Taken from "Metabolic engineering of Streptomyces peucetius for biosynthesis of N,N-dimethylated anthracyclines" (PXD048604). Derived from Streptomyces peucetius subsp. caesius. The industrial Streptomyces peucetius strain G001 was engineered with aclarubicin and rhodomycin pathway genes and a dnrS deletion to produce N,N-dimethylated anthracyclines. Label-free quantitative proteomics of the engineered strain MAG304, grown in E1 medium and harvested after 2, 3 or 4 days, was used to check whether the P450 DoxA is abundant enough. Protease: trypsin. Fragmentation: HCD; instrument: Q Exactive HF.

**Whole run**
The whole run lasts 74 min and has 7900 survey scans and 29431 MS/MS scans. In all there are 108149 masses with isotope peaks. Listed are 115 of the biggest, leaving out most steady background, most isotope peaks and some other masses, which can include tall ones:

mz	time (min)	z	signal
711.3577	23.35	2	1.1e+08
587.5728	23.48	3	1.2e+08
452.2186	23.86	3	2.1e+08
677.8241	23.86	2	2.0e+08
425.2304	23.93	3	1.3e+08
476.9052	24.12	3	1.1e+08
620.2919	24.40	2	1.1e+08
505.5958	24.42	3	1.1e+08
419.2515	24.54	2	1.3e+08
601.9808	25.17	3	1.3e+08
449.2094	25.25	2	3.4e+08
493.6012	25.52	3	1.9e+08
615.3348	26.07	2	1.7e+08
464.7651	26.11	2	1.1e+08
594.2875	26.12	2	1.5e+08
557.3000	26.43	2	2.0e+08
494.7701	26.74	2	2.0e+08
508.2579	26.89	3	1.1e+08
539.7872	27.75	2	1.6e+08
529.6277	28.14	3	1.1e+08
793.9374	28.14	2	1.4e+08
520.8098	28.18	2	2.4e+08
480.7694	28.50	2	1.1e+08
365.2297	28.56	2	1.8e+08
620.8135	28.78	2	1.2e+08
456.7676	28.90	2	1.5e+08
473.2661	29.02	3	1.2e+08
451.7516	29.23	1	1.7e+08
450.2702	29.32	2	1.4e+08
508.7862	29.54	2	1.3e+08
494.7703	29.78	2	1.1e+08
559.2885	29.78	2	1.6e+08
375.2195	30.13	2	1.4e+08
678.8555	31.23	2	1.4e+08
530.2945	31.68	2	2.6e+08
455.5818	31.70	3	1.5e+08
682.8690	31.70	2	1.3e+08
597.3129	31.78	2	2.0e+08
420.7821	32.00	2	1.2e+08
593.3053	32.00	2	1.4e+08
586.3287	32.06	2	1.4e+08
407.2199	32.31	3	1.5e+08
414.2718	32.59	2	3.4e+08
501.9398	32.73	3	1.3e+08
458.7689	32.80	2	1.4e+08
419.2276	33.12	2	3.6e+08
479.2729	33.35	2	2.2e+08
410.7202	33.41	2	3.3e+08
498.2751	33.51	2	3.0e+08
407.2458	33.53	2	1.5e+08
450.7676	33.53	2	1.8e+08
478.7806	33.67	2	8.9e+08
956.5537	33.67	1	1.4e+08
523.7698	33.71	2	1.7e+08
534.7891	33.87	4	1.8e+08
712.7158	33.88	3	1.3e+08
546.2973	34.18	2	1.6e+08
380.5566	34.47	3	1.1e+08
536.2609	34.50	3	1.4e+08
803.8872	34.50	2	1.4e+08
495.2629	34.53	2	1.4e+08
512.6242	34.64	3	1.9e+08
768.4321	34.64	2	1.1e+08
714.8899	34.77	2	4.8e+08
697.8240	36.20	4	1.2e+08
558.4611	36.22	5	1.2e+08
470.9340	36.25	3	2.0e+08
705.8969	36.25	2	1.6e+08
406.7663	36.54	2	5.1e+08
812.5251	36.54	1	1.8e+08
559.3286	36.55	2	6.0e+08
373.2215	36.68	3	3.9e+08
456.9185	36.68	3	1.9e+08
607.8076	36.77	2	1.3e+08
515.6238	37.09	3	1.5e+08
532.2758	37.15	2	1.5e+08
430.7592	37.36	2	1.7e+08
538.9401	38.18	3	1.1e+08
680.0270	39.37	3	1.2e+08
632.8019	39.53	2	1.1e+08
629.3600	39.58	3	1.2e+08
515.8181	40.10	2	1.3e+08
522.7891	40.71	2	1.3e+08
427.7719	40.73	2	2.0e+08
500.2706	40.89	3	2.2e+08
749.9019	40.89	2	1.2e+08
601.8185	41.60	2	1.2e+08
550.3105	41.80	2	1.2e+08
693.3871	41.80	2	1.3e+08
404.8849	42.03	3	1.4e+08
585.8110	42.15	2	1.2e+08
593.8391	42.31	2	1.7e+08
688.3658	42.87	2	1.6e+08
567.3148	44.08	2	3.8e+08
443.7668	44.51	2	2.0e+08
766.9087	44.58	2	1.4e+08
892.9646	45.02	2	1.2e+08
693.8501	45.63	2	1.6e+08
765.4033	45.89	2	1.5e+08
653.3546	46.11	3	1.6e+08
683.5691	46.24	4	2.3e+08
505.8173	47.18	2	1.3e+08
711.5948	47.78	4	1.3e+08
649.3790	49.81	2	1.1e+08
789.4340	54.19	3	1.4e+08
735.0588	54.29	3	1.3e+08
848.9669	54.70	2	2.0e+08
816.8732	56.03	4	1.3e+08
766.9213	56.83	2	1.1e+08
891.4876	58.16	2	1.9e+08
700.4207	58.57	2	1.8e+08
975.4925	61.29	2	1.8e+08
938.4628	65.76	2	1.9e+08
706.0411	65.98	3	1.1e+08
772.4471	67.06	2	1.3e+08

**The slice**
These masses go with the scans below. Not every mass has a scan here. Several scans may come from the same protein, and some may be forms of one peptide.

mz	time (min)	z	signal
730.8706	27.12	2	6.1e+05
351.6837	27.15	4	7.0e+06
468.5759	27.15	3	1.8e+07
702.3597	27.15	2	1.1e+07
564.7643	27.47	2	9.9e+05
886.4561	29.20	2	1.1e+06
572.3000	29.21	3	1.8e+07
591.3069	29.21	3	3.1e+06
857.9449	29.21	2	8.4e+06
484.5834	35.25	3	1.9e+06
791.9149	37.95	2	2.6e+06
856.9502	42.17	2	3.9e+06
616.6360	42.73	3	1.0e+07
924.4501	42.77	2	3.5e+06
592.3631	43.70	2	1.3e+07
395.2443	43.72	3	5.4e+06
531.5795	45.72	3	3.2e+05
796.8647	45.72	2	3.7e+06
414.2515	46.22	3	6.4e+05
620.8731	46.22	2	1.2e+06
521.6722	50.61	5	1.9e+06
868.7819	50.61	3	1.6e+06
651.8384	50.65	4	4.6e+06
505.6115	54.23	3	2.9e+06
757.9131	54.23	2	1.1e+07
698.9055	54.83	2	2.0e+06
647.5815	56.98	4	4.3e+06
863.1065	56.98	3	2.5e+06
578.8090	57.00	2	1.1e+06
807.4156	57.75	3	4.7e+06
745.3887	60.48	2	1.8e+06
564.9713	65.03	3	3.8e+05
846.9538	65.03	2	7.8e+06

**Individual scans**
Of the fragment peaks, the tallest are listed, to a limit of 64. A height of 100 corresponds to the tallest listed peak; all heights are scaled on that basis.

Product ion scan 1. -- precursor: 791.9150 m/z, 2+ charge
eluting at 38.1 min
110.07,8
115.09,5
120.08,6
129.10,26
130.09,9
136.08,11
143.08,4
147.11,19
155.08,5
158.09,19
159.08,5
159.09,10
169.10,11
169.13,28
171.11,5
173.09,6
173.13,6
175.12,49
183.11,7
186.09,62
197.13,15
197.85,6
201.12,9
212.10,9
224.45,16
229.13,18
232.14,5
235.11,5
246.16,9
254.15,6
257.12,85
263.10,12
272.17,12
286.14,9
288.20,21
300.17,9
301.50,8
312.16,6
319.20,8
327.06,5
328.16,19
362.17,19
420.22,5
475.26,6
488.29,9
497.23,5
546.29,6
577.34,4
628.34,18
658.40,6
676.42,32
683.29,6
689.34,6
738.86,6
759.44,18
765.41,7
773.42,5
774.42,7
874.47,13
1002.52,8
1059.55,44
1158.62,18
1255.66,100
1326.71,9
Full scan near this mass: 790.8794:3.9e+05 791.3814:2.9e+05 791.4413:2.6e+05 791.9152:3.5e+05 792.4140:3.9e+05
Peptide: [Carbamidomethyl]-AGAAPVGQDTGLAEIR
How sure: 0.70
Assignments:
m/z 1255.66: y12
m/z 257.12: b3
m/z 186.09: b2
m/z 175.12: y1
m/z 1059.55: y10
m/z 169.13: int. PV-CO
m/z 288.20: y2
m/z 328.16: b4
m/z 158.09: a2
m/z 229.13: a3
m/z 628.34: y12(2+)
m/z 1158.62: y11
m/z 759.44: y7
m/z 197.13: int. PV
m/z 874.47: y8
m/z 169.10: int. AP
m/z 300.17: a4
m/z 488.29: y4
m/z 1326.71: y13
m/z 1002.52: y9
m/z 658.40: y6
m/z 254.15: int. PVG
m/z 159.08: int. TG
m/z 497.23: int. PVGQD
m/z 171.11: int. GL
m/z 115.09: int. AA-CO
m/z 143.08: int. AA

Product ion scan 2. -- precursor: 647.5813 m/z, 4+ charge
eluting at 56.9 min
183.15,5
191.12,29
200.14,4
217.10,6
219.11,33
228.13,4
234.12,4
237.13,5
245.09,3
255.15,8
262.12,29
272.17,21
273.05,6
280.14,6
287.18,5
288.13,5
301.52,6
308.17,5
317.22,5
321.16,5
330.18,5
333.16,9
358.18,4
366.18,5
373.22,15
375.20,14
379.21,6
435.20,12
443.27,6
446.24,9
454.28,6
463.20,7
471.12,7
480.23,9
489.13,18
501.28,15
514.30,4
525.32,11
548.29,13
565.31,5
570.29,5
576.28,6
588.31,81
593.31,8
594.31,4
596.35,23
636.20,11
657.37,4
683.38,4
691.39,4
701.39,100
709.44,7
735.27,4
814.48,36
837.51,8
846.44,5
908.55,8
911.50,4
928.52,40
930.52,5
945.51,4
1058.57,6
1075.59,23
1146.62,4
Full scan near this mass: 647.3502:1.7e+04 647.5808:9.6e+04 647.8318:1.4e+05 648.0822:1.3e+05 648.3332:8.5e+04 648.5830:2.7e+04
Peptide: C[Pyro-carbamidomethyl]ETDFVAKGDKFQAVAGALAAHVAK
How sure: 0.40
Assignments:
m/z 596.35: y6
m/z 489.13: b4
m/z 636.20: b5
m/z 525.32: y5
m/z 837.51: y9
m/z 908.55: y10
m/z 471.12: b4-H2O
m/z 709.44: y7
m/z 454.28: y4
m/z 273.05: b2
m/z 317.22: y3
m/z 200.14: y2-H2O
m/z 735.27: b6

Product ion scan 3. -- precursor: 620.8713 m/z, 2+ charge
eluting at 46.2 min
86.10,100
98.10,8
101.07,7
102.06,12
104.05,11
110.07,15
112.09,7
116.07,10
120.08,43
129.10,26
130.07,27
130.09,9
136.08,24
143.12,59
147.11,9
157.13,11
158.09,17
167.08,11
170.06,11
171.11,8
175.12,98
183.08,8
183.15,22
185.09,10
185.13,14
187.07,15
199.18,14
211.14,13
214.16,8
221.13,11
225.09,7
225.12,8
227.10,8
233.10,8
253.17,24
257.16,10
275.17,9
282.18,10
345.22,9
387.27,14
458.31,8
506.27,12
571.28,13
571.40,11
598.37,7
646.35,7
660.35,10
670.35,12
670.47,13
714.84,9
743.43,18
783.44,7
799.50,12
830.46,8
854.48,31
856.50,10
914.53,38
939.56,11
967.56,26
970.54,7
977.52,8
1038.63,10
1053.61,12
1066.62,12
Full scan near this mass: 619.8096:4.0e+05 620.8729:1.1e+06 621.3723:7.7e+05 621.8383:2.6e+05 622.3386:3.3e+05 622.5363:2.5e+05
Peptide: [Carbamidomethyl]-IRDEVLALVR
How sure: 0.80
Assignments:
m/z 86.10: imm(L/I)
m/z 175.12: y1
m/z 143.12: a1
m/z 914.53: y8
m/z 854.48: b7
m/z 967.56: b8
m/z 158.09: y1-NH3
m/z 387.27: y3
m/z 185.13: int. LA
m/z 670.47: y6
m/z 571.28: b4
m/z 102.06: imm(E)
m/z 1066.62: b9
m/z 670.35: b5
m/z 1053.61: y9-NH3
m/z 799.50: y7
m/z 571.40: y5
m/z 157.13: int. LA-CO
m/z 939.56: a8
m/z 1038.63: a9
m/z 257.16: y2-NH3
m/z 458.31: y4
m/z 171.11: b1
m/z 112.09: imm(R-NH3)
m/z 783.44: b6

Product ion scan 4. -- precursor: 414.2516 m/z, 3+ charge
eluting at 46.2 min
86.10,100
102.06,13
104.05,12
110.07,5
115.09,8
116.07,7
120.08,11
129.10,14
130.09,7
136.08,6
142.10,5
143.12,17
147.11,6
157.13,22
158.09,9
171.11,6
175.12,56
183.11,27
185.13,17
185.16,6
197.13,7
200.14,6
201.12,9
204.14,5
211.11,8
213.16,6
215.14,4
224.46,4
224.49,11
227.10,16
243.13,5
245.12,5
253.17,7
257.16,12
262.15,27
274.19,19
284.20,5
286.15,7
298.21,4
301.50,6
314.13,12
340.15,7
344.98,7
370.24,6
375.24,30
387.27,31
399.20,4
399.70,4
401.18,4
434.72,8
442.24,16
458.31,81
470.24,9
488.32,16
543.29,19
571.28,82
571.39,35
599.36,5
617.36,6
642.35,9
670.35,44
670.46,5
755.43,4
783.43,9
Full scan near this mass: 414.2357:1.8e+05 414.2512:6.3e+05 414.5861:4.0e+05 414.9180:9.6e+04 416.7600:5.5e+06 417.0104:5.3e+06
Peptide: [Carbamidomethyl]-IRDEVLALVR
How sure: 0.80
Next best: IRD[Carbamidomethyl]EVLALVR [0.05]
Assignments, taking the likeliest candidate:
m/z 86.10: imm(L/I)
m/z 571.28: b4
m/z 458.31: y4
m/z 175.12: y1
m/z 670.35: b5
m/z 571.39: y5
m/z 387.27: y3
m/z 157.13: int. LA-CO
m/z 274.19: y2
m/z 543.29: a4
m/z 185.13: int. LA
m/z 143.12: a1
m/z 442.24: b3
m/z 102.06: imm(E)
m/z 257.16: y2-NH3
m/z 642.35: a5
m/z 783.43: b6
m/z 158.09: y1-NH3
m/z 286.15: b4(2+)
m/z 370.24: y3-NH3
m/z 213.16: int. VL
m/z 171.11: b1
m/z 185.16: int. VL-CO
m/z 670.46: y6
m/z 284.20: int. VLA
m/z 755.43: a6
m/z 298.21: int. LAL
m/z 401.18: int. RDE

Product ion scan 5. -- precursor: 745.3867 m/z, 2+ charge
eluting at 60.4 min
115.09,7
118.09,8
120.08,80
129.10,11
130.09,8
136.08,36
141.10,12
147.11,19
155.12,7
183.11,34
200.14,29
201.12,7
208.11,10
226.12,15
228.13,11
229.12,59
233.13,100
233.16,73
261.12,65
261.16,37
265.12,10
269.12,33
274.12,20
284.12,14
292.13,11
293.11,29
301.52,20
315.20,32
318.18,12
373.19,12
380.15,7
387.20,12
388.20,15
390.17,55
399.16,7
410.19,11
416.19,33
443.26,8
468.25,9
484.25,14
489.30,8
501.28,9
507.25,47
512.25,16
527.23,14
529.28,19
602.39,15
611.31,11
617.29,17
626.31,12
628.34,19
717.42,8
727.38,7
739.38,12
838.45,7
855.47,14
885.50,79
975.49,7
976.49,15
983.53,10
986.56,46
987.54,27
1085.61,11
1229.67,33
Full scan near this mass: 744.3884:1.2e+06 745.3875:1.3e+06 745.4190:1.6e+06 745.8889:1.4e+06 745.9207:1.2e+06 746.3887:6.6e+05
Peptide: GAPGNFIVVQPYEV
How sure: 0.75
Assignments:
m/z 120.08: imm(F)
m/z 229.12: y2-H2O
m/z 390.17: int. PYE
m/z 507.25: y4
m/z 136.08: imm(Y)
m/z 416.19: int. PGNF
m/z 269.12: int. PGN
m/z 529.28: int. PGNFI
m/z 617.29: y5-H2O
m/z 226.12: b3
m/z 527.23: b6-NH3
m/z 855.47: b9
m/z 739.38: b8-NH3
m/z 410.19: y3
m/z 208.11: b3-H2O
m/z 983.53: b10
m/z 118.09: y1
m/z 380.15: b5-NH3
m/z 838.45: b9-NH3
Likely co-fragmented peptide: LFGSVTPADIASAIK [z=2] - y1 147.11, b2 261.16, b3 318.18, y5 489.30, y6 602.39, y9 885.50, y10 986.56, y13 1229.67

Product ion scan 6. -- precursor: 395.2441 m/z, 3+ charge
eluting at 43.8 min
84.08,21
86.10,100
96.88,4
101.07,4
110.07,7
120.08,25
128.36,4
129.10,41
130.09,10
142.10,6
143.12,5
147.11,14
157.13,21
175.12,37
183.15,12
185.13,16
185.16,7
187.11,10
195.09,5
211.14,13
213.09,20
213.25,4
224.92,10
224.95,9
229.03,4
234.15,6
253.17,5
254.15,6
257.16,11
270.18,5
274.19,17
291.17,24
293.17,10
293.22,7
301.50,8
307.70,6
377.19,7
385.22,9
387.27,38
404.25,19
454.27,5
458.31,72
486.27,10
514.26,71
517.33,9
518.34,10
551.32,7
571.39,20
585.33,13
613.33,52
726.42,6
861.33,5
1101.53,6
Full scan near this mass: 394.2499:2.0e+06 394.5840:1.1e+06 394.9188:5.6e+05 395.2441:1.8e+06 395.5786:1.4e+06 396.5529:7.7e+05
Peptide: IRDEVLALVR
How sure: 0.99
Assignments:
m/z 86.10: imm(L/I)
m/z 458.31: y4
m/z 514.26: b4
m/z 613.33: b5
m/z 387.27: y3
m/z 175.12: y1
m/z 157.13: int. LA-CO
m/z 571.39: y5
m/z 274.19: y2
m/z 185.13: int. LA
m/z 585.33: a5
m/z 257.16: y2-NH3
m/z 486.27: a4
m/z 385.22: b3
m/z 726.42: b6
m/z 253.17: b2-NH3
Likely co-fragmented peptide: LKPDIPLIGSK [z=3] - y1 147.11, y2 234.15, y3 291.17, y4 404.25, b4 454.27, y5 517.33

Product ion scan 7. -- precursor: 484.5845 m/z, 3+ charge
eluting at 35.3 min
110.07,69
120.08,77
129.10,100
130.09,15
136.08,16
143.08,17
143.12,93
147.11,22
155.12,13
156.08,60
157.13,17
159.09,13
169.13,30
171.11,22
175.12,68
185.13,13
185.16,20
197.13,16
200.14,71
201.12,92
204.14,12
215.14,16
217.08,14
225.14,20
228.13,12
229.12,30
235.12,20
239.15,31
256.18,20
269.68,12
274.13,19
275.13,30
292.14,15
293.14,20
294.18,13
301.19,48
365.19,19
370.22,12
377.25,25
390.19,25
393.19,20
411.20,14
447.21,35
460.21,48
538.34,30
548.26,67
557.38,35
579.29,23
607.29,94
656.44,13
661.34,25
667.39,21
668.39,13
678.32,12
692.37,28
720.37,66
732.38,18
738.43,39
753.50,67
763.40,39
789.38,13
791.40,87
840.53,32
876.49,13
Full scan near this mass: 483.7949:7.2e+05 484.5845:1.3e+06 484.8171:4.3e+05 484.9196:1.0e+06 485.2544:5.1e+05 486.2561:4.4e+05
Peptide: SRSEFLALTGPHH
How sure: 0.99
Assignments:
m/z 607.29: b5
m/z 791.40: b7
m/z 120.08: imm(F)
m/z 110.07: imm(H)
m/z 548.26: y5
m/z 720.37: b6
m/z 156.08: y1
m/z 460.21: b4
m/z 763.40: a7
m/z 447.21: y4
m/z 275.13: y2-H2O
m/z 692.37: a6
m/z 661.34: y6
m/z 390.19: y3
m/z 579.29: a5
m/z 293.14: y2
m/z 393.19: int. TGPH
m/z 732.38: y7
m/z 292.14: int. GPH

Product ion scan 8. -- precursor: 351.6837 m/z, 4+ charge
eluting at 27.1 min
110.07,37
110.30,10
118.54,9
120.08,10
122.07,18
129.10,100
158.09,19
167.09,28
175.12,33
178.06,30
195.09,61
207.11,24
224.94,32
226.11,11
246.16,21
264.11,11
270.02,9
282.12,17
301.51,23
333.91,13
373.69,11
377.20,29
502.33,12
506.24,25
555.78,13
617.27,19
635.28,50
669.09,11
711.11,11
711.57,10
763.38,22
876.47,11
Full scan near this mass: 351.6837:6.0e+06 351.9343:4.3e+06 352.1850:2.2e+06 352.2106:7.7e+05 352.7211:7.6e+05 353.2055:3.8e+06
Peptide: VGHSFIKEEMAR
How sure: 0.99
Assignments:
m/z 129.10: a2
m/z 195.09: int. GH
m/z 635.28: y5
m/z 110.07: imm(H)
m/z 175.12: y1
m/z 377.20: y3
m/z 167.09: int. GH-CO
m/z 506.24: y4
m/z 763.38: y6
m/z 246.16: y2
m/z 158.09: y1-NH3
m/z 617.27: y5-H2O
m/z 282.12: int. GHS
m/z 555.78: y9(2+)
m/z 876.47: y7
m/z 264.11: int. GHS-H2O
m/z 120.08: imm(F)

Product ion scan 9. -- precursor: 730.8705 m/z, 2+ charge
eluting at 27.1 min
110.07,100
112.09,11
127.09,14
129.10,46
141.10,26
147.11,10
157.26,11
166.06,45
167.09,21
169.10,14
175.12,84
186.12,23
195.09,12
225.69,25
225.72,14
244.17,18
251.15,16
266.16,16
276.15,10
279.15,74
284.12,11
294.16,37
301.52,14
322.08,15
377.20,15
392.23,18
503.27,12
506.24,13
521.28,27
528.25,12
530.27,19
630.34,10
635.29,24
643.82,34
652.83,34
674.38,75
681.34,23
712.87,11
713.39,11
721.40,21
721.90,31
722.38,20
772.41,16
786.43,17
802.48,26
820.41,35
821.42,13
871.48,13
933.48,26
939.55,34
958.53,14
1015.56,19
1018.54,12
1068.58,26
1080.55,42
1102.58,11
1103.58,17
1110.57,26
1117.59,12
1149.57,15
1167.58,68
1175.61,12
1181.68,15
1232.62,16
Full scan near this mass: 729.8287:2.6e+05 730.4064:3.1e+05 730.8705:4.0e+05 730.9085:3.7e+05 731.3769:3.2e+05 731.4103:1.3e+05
Compared with scan 8, this peptide measures about 57.02 Da heavier. Shared peaks include scan 8's y1, y3, y4 and y5. Moved by the same mass: scan 8's y6 to 820.41, y7 to 933.48.
Peptide: VGHSFIK[Carbamidomethyl]EEMAR
How sure: 0.75
Assignments:
m/z 110.07: imm(H)
m/z 175.12: y1
m/z 1167.58: y9
m/z 129.10: a2
m/z 1080.55: y8
m/z 294.16: b3
m/z 820.41: y6
m/z 652.83: y10(2+)
m/z 643.82: b11(2+)
m/z 933.48: y7
m/z 635.29: y5
m/z 681.34: y11(2+)
m/z 167.09: int. GH-CO
m/z 266.16: a3
m/z 377.20: y3
m/z 1149.57: y9-H2O
m/z 506.24: y4
m/z 528.25: b5
m/z 195.09: int. GH
m/z 112.09: imm(R-NH3)
m/z 276.15: b3-H2O

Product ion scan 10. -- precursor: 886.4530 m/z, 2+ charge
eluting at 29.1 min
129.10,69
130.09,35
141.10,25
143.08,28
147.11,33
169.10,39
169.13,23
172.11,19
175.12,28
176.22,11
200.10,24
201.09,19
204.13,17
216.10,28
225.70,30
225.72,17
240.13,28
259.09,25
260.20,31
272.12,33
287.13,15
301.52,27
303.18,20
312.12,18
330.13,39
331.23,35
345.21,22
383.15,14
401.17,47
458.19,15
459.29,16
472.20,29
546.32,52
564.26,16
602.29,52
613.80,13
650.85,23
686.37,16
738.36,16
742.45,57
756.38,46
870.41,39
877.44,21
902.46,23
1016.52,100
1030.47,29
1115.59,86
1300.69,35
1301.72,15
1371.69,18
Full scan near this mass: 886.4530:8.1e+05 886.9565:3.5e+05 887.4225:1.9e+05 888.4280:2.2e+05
Peptide: AAEEAK[Carbamidomethyl]VNC[Carbamidomethyl]PVSQALK
How sure: 0.90
Assignments:
m/z 1016.52: y9
m/z 1115.59: y10
m/z 129.10: y1-H2O
m/z 742.45: y7
m/z 546.32: y5
m/z 401.17: b4
m/z 756.38: b7
m/z 330.13: int. AEE
m/z 331.23: y3
m/z 1300.69: y11
m/z 130.09: y1-NH3
m/z 272.12: b3
m/z 147.11: y1
m/z 260.20: y2
m/z 472.20: b5
m/z 1030.47: b9
m/z 216.10: int. SQ
m/z 143.08: b2
m/z 259.09: int. EE
m/z 200.10: int. QA
m/z 650.85: y11(2+)
m/z 902.46: y8
m/z 877.44: prec-H2O(2+)
m/z 201.09: int. AE
m/z 172.11: int. QA-CO
m/z 312.12: int. AEE-H2O
m/z 686.37: y12(2+)
m/z 564.26: b10(2+)
m/z 459.29: y4
m/z 287.13: int. SQA
m/z 383.15: b4-H2O
m/z 613.80: b11(2+)

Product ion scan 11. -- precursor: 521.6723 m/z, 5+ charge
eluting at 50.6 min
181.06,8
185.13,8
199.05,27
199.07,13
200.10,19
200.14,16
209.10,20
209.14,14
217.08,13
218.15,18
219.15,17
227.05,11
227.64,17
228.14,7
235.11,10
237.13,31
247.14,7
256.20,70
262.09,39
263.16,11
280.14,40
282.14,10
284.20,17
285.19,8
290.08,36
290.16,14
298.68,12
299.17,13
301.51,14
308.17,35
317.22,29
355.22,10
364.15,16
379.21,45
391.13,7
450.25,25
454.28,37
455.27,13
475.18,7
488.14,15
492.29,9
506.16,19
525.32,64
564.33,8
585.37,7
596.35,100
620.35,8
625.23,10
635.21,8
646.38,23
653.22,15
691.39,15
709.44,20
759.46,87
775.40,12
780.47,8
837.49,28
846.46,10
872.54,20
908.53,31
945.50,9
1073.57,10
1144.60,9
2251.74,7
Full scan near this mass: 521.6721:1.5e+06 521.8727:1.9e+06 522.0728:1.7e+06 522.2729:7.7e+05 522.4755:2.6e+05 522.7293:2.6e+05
Peptide: C[Carbamidomethyl]ETDFVAKGDKFQAVAGALAAHVAK
How sure: 0.99
Assignments:
m/z 596.35: y6
m/z 525.32: y5
m/z 379.21: int. AAHV
m/z 280.14: int. AAH
m/z 262.09: a2
m/z 454.28: y4
m/z 290.08: b2
m/z 308.17: int. AHV
m/z 237.13: int. HV
m/z 908.53: y10
m/z 317.22: y3
m/z 837.49: y9
m/z 709.44: y7
m/z 209.10: int. AH
m/z 506.16: b4
m/z 200.10: int. QA
m/z 218.15: y2
m/z 227.64: y4(2+)
m/z 219.15: int. FV-CO
m/z 364.15: int. TDF
m/z 200.14: y2-H2O
m/z 653.22: b5
m/z 488.14: b4-H2O
m/z 290.16: y6-NH3(2+)
m/z 209.14: int. HV-CO
m/z 217.08: int. TD
m/z 199.07: int. TD-H2O
m/z 299.17: int. QAV
m/z 298.68: y6(2+)
m/z 263.16: y5(2+)
m/z 625.23: a5
m/z 355.22: y7(2+)
m/z 780.47: y8
m/z 635.21: b5-H2O
m/z 185.13: int. AL
m/z 391.13: b3
m/z 247.14: int. FV
m/z 228.14: int. VAG

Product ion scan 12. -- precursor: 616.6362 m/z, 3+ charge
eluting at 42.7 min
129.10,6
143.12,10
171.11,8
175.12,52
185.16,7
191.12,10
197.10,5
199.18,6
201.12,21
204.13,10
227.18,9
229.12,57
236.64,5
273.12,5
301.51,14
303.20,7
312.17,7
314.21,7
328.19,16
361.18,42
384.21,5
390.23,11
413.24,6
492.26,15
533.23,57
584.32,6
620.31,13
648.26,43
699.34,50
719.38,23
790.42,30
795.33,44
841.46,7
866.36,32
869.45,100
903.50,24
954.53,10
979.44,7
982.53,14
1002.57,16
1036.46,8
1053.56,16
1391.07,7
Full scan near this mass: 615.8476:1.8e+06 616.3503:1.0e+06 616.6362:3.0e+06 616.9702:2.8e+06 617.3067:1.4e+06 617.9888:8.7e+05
Peptide: VRAEGADLGLAFDGDADR
How sure: 0.99
Assignments:
m/z 869.45: b9
m/z 533.23: y5
m/z 229.12: int. DL
m/z 175.12: y1
m/z 699.34: b7
m/z 795.33: y7
m/z 648.26: y6
m/z 361.18: y3
m/z 866.36: y8
m/z 201.12: int. DL-CO
m/z 1053.56: b11
m/z 982.53: b10
m/z 143.12: int. LG-CO
m/z 954.53: a10
m/z 171.11: int. LG
m/z 1036.46: y10
m/z 979.44: y9
m/z 841.46: a9
m/z 584.32: b6
m/z 273.12: y2-NH3

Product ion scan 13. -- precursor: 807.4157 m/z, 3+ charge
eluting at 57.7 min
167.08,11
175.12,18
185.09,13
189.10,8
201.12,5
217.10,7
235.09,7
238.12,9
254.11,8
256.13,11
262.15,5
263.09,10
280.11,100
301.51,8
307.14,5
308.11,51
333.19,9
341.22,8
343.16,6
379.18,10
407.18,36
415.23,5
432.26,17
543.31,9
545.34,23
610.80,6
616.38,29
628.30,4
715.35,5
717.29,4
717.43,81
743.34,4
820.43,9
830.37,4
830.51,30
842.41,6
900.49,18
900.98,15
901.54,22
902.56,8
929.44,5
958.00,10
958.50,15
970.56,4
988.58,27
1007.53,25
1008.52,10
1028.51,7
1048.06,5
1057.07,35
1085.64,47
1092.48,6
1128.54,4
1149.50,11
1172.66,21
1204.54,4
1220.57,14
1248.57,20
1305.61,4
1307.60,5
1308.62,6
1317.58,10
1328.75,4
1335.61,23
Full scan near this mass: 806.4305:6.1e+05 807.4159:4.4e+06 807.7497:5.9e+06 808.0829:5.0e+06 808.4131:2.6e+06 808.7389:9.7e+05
Peptide: C[Carbamidomethyl]FVVDERGEGVSPSAITALVASR
How sure: 0.99
Assignments:
m/z 280.11: a2
m/z 717.43: y7
m/z 308.11: b2
m/z 1085.64: y11
m/z 407.18: b3
m/z 1057.07: y21(2+)
m/z 830.51: y8
m/z 616.38: y6
m/z 988.58: y10
m/z 1007.53: y20(2+)
m/z 545.34: y5
m/z 1335.61: b12
m/z 901.54: y9
m/z 1172.66: y12
m/z 1248.57: b11
m/z 175.12: y1
m/z 900.49: y18(2+)
m/z 432.26: y4
m/z 958.50: y19(2+) M+1
m/z 1220.57: a11
m/z 185.09: int. SP
m/z 256.13: int. PSA
m/z 167.08: int. SP-H2O
m/z 1149.50: b10
m/z 1317.58: b12-H2O
m/z 379.18: a3
m/z 958.00: y19(2+)
m/z 238.12: int. PSA-H2O
m/z 333.19: y3
m/z 543.31: y11(2+)
m/z 343.16: int. GEGV
m/z 1092.48: b9
m/z 929.44: b18-H2O(2+)
m/z 1307.60: a12
m/z 262.15: y2
m/z 415.23: y4-NH3
m/z 1048.06: y21-H2O(2+)
m/z 970.56: y10-H2O
m/z 1328.75: y14

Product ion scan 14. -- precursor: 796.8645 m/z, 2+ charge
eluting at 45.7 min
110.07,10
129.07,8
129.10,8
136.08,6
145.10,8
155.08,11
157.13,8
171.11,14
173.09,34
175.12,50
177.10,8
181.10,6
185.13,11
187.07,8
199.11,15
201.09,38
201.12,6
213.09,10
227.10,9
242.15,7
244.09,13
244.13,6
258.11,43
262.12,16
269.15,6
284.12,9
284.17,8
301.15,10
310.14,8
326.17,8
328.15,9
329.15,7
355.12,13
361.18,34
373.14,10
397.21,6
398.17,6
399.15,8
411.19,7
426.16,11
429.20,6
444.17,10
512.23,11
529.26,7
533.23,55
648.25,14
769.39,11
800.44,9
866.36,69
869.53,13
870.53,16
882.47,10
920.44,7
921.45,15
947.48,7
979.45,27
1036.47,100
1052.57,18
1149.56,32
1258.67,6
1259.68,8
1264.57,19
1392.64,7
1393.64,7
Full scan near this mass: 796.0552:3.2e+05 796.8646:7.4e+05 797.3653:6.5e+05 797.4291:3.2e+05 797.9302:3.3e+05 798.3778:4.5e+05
Against scan 12, the neutral mass is about 255.17 Da lighter. The peaks in common include that scan's y1, y3, y5, y6, y8, y9 and y10. Shifted by that mass: scan 12's b6 to 329.15 (b4 here), b7 to 444.17 (b5 here).
Peptide: AEGADLGLAFDGDADR
How sure: 0.99
Assignments:
m/z 1036.47: y10
m/z 866.36: y8
m/z 533.23: y5
m/z 175.12: y1
m/z 258.11: b3
m/z 201.09: b2
m/z 173.09: a2
m/z 361.18: y3
m/z 1149.56: y11
m/z 979.45: y9
m/z 1264.57: y12
m/z 648.25: y6
m/z 171.11: int. LG
m/z 244.09: int. GAD
m/z 426.16: b5-H2O
m/z 185.13: int. LA
m/z 444.17: b5
m/z 301.15: a4
m/z 373.14: int. EGAD
m/z 129.07: int. GA
m/z 187.07: int. EG
m/z 157.13: int. LA-CO
m/z 242.15: int. GLA
m/z 329.15: b4
m/z 1393.64: y14 M+1
m/z 1392.64: y14

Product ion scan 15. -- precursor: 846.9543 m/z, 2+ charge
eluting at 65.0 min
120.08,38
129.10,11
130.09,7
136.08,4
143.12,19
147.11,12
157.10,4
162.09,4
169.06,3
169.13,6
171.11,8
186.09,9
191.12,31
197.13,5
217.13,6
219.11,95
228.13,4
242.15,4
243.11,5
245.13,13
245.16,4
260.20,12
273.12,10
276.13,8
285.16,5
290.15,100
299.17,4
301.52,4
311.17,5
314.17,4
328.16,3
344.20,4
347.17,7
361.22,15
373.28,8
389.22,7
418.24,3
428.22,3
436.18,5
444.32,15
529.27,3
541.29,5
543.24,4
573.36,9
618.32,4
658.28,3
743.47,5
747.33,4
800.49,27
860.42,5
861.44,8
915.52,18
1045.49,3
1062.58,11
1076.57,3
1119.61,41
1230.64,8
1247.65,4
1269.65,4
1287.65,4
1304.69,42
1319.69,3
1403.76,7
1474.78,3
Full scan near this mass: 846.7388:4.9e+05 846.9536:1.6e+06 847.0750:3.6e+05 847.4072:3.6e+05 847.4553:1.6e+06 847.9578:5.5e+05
Peptide: FAAVGQGFDGGLEALLK
How sure: 0.99
Assignments:
m/z 290.15: b3
m/z 219.11: b2
m/z 1304.69: y13
m/z 1119.61: y11
m/z 120.08: imm(F)
m/z 191.12: a2
m/z 800.49: y8
m/z 143.12: int. AV-CO
m/z 915.52: y9
m/z 444.32: y4
m/z 361.22: a4
m/z 260.20: y2
m/z 147.11: y1
m/z 129.10: y1-H2O
m/z 1062.58: y10
m/z 186.09: int. GQ
m/z 573.36: y5
m/z 171.11: int. AV
m/z 373.28: y3
m/z 1230.64: y12-NH3
m/z 130.09: y1-NH3
m/z 389.22: b4
m/z 1403.76: y14
m/z 243.11: int. GQG
m/z 285.16: int. VGQ
m/z 743.47: y7
m/z 242.15: int. AAV
m/z 299.17: int. AAVG
m/z 1287.65: y13-NH3
m/z 228.13: int. AVG
m/z 314.17: int. LEA
m/z 157.10: int. VG
m/z 1474.78: y15

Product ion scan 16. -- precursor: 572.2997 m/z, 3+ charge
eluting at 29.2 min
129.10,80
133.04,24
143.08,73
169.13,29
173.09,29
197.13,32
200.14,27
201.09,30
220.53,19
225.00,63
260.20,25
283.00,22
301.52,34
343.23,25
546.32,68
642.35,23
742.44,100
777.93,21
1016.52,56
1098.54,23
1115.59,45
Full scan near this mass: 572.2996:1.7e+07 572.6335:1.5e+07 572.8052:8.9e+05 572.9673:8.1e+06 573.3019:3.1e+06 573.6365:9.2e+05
Against scan 10, this peptide measures about 57.01 Da lighter. Shared peaks include that scan's b2, y2, y5, y7, y9 and y10.
Peptide: AAEEAKVNC[Carbamidomethyl]PVSQALK
How sure: 0.90
Assignments:
m/z 742.44: y7
m/z 129.10: y1-H2O
m/z 143.08: b2
m/z 546.32: y5
m/z 1016.52: y9
m/z 1115.59: y10
m/z 197.13: int. PV
m/z 201.09: int. AE
m/z 173.09: int. AE-CO
m/z 169.13: int. PV-CO
m/z 200.14: int. AK
m/z 260.20: y2
m/z 133.04: imm(C(cam))

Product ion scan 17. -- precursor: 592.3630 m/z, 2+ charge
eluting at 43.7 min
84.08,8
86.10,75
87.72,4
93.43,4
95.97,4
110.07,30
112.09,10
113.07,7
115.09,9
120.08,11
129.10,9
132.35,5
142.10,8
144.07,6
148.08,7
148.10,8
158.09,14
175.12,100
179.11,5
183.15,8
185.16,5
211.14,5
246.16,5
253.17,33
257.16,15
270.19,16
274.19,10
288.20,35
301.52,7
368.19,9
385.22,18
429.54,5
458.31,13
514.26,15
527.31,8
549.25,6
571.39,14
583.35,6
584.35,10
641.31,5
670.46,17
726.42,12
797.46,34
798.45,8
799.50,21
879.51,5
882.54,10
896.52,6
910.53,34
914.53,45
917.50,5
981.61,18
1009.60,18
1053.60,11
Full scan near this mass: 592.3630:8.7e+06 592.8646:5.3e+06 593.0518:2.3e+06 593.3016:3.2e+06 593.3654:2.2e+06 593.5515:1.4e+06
The same neutral mass as scan 6, at another charge and at about the same time. The peaks in common include that scan's b3, b4, b6, y1, y2, y4 and y5.
Peptide: IRDEVLALVR
How sure: 0.99
Assignments:
m/z 175.12: y1
m/z 86.10: imm(L/I)
m/z 914.53: y8
m/z 910.53: b8
m/z 797.46: b7
m/z 253.17: b2-NH3
m/z 799.50: y7
m/z 1009.60: b9
m/z 385.22: b3
m/z 981.61: a9
m/z 670.46: y6
m/z 270.19: b2
m/z 257.16: y2-NH3
m/z 514.26: b4
m/z 158.09: y1-NH3
m/z 571.39: y5
m/z 458.31: y4
m/z 726.42: b6
m/z 1053.60: y9-NH3
m/z 882.54: a8
m/z 112.09: imm(R-NH3)
m/z 274.19: y2
m/z 368.19: b3-NH3
m/z 527.31: y9-NH3(2+)
m/z 583.35: prec-H2O(2+)
m/z 896.52: y8-H2O

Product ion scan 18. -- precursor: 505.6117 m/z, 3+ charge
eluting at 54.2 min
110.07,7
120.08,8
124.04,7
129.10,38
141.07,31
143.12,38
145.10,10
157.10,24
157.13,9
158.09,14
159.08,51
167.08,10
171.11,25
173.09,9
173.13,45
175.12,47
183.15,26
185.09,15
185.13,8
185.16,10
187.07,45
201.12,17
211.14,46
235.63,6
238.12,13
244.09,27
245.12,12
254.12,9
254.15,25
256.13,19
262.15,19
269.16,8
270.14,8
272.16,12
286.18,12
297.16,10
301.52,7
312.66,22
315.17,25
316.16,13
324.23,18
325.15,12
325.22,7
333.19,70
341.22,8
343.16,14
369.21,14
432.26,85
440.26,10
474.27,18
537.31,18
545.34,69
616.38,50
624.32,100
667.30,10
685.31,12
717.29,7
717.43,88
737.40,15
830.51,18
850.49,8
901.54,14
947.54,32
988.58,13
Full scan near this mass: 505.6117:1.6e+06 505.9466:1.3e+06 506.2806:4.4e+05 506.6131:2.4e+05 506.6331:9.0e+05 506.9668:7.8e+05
Against scan 13, the neutral mass is about 905.41 Da lighter. Shared peaks include that scan's y3, y4, y5, y6, y7, y8, y9 and y10. Shifted by that mass: that scan's b9 to 187.07 (b2 here), b10 to 244.09 (b3 here), b11 to 343.16 (b4 here).
Peptide: GEGVSPSAITALVASR
How sure: 0.99
Assignments:
m/z 717.43: y7
m/z 432.26: y4
m/z 333.19: y3
m/z 545.34: y5
m/z 159.08: a2
m/z 616.38: y6
m/z 175.12: y1
m/z 187.07: b2
m/z 129.10: int. GV-CO
m/z 143.12: int. VA-CO
m/z 244.09: b3
m/z 315.17: a4
m/z 254.15: int. SAI-H2O
m/z 171.11: int. VA
m/z 157.10: int. GV
m/z 256.13: int. PSA
m/z 262.15: y2
m/z 830.51: y8
m/z 185.09: int. SP
m/z 343.16: b4
m/z 901.54: y9
m/z 158.09: y1-NH3
m/z 988.58: y10
m/z 238.12: int. PSA-H2O
m/z 316.16: y3-NH3
m/z 325.15: b4-H2O
m/z 245.12: y2-NH3
m/z 286.18: int. AIT
m/z 272.16: int. SAI
m/z 685.31: b8
m/z 145.10: int. TA-CO
m/z 667.30: b8-H2O
m/z 167.08: int. SP-H2O
m/z 173.09: int. TA
m/z 157.13: int. AI-CO
m/z 185.13: int. AI

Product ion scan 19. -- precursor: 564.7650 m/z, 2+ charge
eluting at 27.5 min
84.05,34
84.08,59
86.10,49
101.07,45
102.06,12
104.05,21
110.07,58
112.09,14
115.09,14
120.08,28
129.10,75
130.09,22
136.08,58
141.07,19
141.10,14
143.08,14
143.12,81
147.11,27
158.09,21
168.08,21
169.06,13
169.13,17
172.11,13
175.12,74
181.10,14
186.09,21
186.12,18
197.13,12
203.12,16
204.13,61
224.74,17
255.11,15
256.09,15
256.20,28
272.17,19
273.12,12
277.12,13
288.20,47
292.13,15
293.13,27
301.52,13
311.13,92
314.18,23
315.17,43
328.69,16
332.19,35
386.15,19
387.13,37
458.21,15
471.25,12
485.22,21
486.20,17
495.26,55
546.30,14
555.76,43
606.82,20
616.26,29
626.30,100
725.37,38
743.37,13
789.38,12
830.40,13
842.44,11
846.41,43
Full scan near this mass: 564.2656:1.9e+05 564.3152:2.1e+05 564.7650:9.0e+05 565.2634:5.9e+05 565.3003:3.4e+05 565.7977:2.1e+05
Peptide: QGSMVMYQGK
How sure: 0.99
Assignments:
m/z 626.30: y5
m/z 129.10: y1-H2O
m/z 204.13: y2
m/z 84.08: imm(K-NH3)
m/z 136.08: imm(Y)
m/z 495.26: y4
m/z 101.07: a1
m/z 555.76: prec-H2O(2+)
m/z 315.17: y3-NH3
m/z 725.37: y6
m/z 387.13: b4-NH3
m/z 332.19: y3
m/z 84.05: imm(Q-NH3)
m/z 616.26: b6-H2O
m/z 147.11: y1
m/z 314.18: y3-H2O
m/z 130.09: y1-NH3
m/z 158.09: a2
m/z 104.05: imm(M)
m/z 485.22: b5-H2O
m/z 186.09: b2
m/z 168.08: b2-H2O
m/z 386.15: b4-H2O
m/z 186.12: y2-H2O
m/z 486.20: b5-NH3
m/z 255.11: b3-H2O
m/z 256.09: b3-NH3
m/z 292.13: int. YQ
m/z 169.06: b2-NH3
m/z 273.12: b3

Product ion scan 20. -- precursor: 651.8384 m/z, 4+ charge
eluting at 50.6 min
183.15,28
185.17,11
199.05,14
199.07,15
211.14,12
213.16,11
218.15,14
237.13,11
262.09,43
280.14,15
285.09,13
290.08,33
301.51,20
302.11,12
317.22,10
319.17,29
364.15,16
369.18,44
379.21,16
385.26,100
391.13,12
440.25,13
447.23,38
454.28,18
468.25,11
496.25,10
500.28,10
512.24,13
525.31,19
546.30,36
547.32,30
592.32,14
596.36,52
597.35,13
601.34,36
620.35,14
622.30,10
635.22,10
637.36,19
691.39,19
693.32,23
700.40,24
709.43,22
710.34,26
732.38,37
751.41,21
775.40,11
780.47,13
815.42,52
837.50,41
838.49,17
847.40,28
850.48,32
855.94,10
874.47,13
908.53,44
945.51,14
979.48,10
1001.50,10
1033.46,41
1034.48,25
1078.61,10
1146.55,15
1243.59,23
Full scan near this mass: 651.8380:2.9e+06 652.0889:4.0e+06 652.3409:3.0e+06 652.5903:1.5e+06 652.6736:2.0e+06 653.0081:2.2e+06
Same neutral mass as scan 11, in a different charge state and at about the same time. The peaks in common include scan 11's y3, y4, y5, y6, y7, y8, y9 and y10.
Peptide: C[Carbamidomethyl]ETDFVAKGDKFQAVAGALAAHVAK
How sure: 0.99
Assignments:
m/z 596.36: y6
m/z 908.53: y10
m/z 262.09: a2
m/z 837.50: y9
m/z 290.08: b2
m/z 700.40: y21(3+)
m/z 709.43: y7
m/z 525.31: y5
m/z 454.28: y4
m/z 379.21: int. AAHV
m/z 364.15: int. TDF
m/z 280.14: int. AAH
m/z 218.15: y2
m/z 780.47: y8
m/z 391.13: b3
m/z 635.22: b5-H2O
m/z 317.22: y3

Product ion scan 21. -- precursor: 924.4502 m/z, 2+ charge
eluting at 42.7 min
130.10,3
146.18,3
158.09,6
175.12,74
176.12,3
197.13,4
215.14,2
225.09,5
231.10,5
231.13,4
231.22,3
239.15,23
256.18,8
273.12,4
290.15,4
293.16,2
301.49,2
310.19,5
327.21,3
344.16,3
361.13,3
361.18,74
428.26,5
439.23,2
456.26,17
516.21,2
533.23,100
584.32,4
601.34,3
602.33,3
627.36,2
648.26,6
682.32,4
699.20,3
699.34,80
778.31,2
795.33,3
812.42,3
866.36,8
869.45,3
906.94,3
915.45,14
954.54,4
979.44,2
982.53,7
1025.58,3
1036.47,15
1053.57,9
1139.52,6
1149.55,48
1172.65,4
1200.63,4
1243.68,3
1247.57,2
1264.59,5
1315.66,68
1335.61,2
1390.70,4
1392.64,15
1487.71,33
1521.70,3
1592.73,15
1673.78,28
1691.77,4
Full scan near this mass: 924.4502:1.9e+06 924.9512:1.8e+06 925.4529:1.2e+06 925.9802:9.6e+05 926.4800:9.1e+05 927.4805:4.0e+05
The same neutral mass as scan 12, at another charge and at about the same time. Shared peaks include that scan's y1, y3, y5, y6, y7, y8, y9 and y10.
Peptide: VRAEGADLGLAFDGDADR
How sure: 0.99
Assignments:
m/z 533.23: y5
m/z 699.34: b7
m/z 175.12: y1
m/z 361.18: y3
m/z 1315.66: b13
m/z 1149.55: y11
m/z 1487.71: b15
m/z 1673.78: b17
m/z 239.15: b2-NH3
m/z 456.26: b4
m/z 1392.64: y14
m/z 1592.73: y16
m/z 1036.47: y10
m/z 915.45: prec-H2O(2+)
m/z 1053.57: b11
m/z 866.36: y8
m/z 256.18: b2
m/z 982.53: b10
m/z 648.26: y6
m/z 158.09: y1-NH3
m/z 310.19: b3-NH3
m/z 428.26: a4
m/z 1264.59: y12
m/z 954.54: a10
m/z 584.32: b6
m/z 1200.63: b12
m/z 682.32: b7-NH3
m/z 273.12: y2-NH3
m/z 1172.65: a12
m/z 290.15: y2
m/z 869.45: b9
m/z 344.16: y3-NH3
m/z 327.21: b3
m/z 795.33: y7
m/z 812.42: b8
m/z 1025.58: a11
m/z 176.12: y1 M+1
m/z 516.21: y5-NH3
m/z 1247.57: y12-NH3
m/z 1335.61: y13
m/z 439.23: b4-NH3
m/z 979.44: y9
m/z 778.31: y7-NH3

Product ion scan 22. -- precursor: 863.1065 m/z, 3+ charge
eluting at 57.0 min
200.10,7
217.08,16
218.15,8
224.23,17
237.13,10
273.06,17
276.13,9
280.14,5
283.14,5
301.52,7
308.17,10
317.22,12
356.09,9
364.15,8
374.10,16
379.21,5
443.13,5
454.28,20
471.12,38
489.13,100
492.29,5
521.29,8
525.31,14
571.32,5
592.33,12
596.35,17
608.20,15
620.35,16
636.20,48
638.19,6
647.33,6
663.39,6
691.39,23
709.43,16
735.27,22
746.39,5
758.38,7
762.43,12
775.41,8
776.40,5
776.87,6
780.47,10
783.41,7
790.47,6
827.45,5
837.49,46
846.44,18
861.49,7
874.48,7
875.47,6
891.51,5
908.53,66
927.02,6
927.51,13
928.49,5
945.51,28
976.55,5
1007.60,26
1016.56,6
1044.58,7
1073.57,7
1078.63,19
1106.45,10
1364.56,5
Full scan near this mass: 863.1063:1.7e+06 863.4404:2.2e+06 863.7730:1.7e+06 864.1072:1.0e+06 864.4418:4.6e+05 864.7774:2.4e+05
Compared with scan 20, this peptide measures about 17.03 Da lighter. Shared peaks include scan 20's y3, y4, y5, y6, y7, y8, y9 and y10. Shifted by that mass: scan 20's b2 to 273.06, b3 to 374.10.
Peptide: C[Pyro-carbamidomethyl]ETDFVAKGDKFQAVAGALAAHVAK
How sure: 0.75
Assignments:
m/z 489.13: b4
m/z 908.53: y10
m/z 636.20: b5
m/z 837.49: y9
m/z 471.12: b4-H2O
m/z 1007.60: y11
m/z 735.27: b6
m/z 454.28: y4
m/z 1078.63: y12
m/z 273.06: b2
m/z 596.35: y6
m/z 374.10: b3
m/z 709.43: y7
m/z 217.08: int. TD
m/z 525.31: y5
m/z 927.51: y19(2+) M+1
m/z 317.22: y3
m/z 780.47: y8
m/z 1106.45: b10
m/z 308.17: int. AHV
m/z 237.13: int. HV
m/z 276.13: int. FQ
m/z 356.09: b3-H2O
m/z 364.15: int. TDF
m/z 218.15: y2
m/z 200.10: int. QA
m/z 927.02: y19(2+)
m/z 891.51: y18(2+)
m/z 827.45: y17(2+)
m/z 280.14: int. AAH
m/z 379.21: int. AAHV
m/z 1364.56: b12-NH3
m/z 976.55: y20(2+)

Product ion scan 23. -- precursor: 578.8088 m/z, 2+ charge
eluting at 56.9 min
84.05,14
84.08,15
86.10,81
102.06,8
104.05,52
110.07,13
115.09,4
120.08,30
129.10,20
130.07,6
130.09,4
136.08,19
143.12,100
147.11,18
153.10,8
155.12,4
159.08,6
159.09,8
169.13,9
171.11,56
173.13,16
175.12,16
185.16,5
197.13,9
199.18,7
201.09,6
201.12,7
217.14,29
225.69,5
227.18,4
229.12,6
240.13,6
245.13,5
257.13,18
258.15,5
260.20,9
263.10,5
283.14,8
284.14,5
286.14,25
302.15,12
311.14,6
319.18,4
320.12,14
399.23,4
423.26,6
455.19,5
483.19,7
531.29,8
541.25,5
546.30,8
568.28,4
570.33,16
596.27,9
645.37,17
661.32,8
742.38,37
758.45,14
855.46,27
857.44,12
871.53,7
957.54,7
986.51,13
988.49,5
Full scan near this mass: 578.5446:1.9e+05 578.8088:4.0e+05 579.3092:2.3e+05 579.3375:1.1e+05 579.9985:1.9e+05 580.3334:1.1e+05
Peptide: AVMLGDFYLK
How sure: 0.99
Assignments:
m/z 143.12: a2
m/z 86.10: imm(L/I)
m/z 171.11: b2
m/z 104.05: imm(M)
m/z 742.38: y6
m/z 120.08: imm(F)
m/z 217.14: int. ML-CO
m/z 855.46: y7
m/z 286.14: int. LGD
m/z 129.10: y1-H2O
m/z 136.08: imm(Y)
m/z 147.11: y1
m/z 570.33: y4
m/z 84.08: imm(K-NH3)
m/z 320.12: int. GDF
m/z 986.51: y8
m/z 302.15: b3
m/z 260.20: y2
m/z 283.14: int. FY-CO
m/z 153.10: b2-H2O
m/z 483.19: int. GDFY
m/z 423.26: y3
m/z 311.14: int. FY
m/z 263.10: int. DF
m/z 245.13: int. ML
m/z 284.14: b3-H2O
m/z 130.09: y1-NH3

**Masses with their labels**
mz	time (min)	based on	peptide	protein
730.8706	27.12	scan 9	VGHSFIK[Carbamidomethyl]EEMAR (uncertain)	Phosphomannomutase/phosphoglucomutase (A0ABY6I626), if the peptide is right
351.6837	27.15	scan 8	VGHSFIKEEMAR	Phosphomannomutase/phosphoglucomutase (A0ABY6I626)
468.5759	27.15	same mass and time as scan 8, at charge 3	VGHSFIKEEMAR	Phosphomannomutase/phosphoglucomutase (A0ABY6I626)
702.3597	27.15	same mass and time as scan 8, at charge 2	VGHSFIKEEMAR	Phosphomannomutase/phosphoglucomutase (A0ABY6I626)
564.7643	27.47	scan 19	QGSMVMYQGK	TerD family protein (A0ABY6IBB1)
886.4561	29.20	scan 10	AAEEAK[Carbamidomethyl]VNC[Carbamidomethyl]PVSQALK	OsmC family protein (A0ABY6IDU7)
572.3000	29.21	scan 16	AAEEAKVNC[Carbamidomethyl]PVSQALK	OsmC family protein (A0ABY6IDU7)
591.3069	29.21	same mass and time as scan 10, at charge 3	AAEEAK[Carbamidomethyl]VNC[Carbamidomethyl]PVSQALK	OsmC family protein (A0ABY6IDU7)
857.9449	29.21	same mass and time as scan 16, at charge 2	AAEEAKVNC[Carbamidomethyl]PVSQALK	OsmC family protein (A0ABY6IDU7)
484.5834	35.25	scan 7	SRSEFLALTGPHH	-
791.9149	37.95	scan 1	[Carbamidomethyl]-AGAAPVGQDTGLAEIR (uncertain)	Phosphomannomutase/phosphoglucomutase (A0ABY6I626), if the peptide is right
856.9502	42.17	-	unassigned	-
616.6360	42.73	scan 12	VRAEGADLGLAFDGDADR	Phosphomannomutase/phosphoglucomutase (A0ABY6I626)
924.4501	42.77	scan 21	VRAEGADLGLAFDGDADR	Phosphomannomutase/phosphoglucomutase (A0ABY6I626)
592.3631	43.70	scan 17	IRDEVLALVR	Phosphomannomutase/phosphoglucomutase (A0ABY6I626)
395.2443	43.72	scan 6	IRDEVLALVR	Phosphomannomutase/phosphoglucomutase (A0ABY6I626)
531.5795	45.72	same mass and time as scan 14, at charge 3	AEGADLGLAFDGDADR	Phosphomannomutase/phosphoglucomutase (A0ABY6I626)
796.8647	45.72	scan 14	AEGADLGLAFDGDADR	Phosphomannomutase/phosphoglucomutase (A0ABY6I626)
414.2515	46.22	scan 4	[Carbamidomethyl]-IRDEVLALVR (site uncertain)	Phosphomannomutase/phosphoglucomutase (A0ABY6I626)
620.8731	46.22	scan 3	[Carbamidomethyl]-IRDEVLALVR (uncertain)	Phosphomannomutase/phosphoglucomutase (A0ABY6I626), if the peptide is right
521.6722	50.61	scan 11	C[Carbamidomethyl]ETDFVAKGDKFQAVAGALAAHVAK	-
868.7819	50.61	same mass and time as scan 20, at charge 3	C[Carbamidomethyl]ETDFVAKGDKFQAVAGALAAHVAK	-
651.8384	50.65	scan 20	C[Carbamidomethyl]ETDFVAKGDKFQAVAGALAAHVAK	-
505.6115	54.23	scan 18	GEGVSPSAITALVASR	Phosphomannomutase/phosphoglucomutase (A0ABY6I626)
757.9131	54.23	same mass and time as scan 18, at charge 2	GEGVSPSAITALVASR	Phosphomannomutase/phosphoglucomutase (A0ABY6I626)
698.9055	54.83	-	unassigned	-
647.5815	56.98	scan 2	C[Pyro-carbamidomethyl]ETDFVAKGDKFQAVAGALAAHVAK (only a guess)	-
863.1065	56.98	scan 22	C[Pyro-carbamidomethyl]ETDFVAKGDKFQAVAGALAAHVAK (uncertain)	-
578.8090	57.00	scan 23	AVMLGDFYLK	TerD family protein (A0ABY6IBB1)
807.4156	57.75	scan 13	C[Carbamidomethyl]FVVDERGEGVSPSAITALVASR	Phosphomannomutase/phosphoglucomutase (A0ABY6I626)
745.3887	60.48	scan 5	GAPGNFIVVQPYEV (uncertain)	TerD family protein (A0ABY6IBB1), if the peptide is right
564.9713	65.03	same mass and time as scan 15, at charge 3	FAAVGQGFDGGLEALLK	TerD family protein (A0ABY6IBB1)
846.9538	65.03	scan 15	FAAVGQGFDGGLEALLK	TerD family protein (A0ABY6IBB1)

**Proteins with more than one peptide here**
- Scans 4, 6, 8, 12, 13, 14, 17, 18 and 21: 6 peptides of Phosphomannomutase/phosphoglucomutase (OGH68_13780, A0ABY6I626). These scans cover residues 231-271, 307-318 and 443-452 of its 453 residues. Scans 1, 3 and 9 may belong here too.
- Scans 15, 19 and 23: 3 peptides of TerD family protein (OGH68_24290, A0ABY6IBB1). These scans cover residues 138-147, 152-168 and 384-393 of its 561 residues. Scan 5 may belong here too.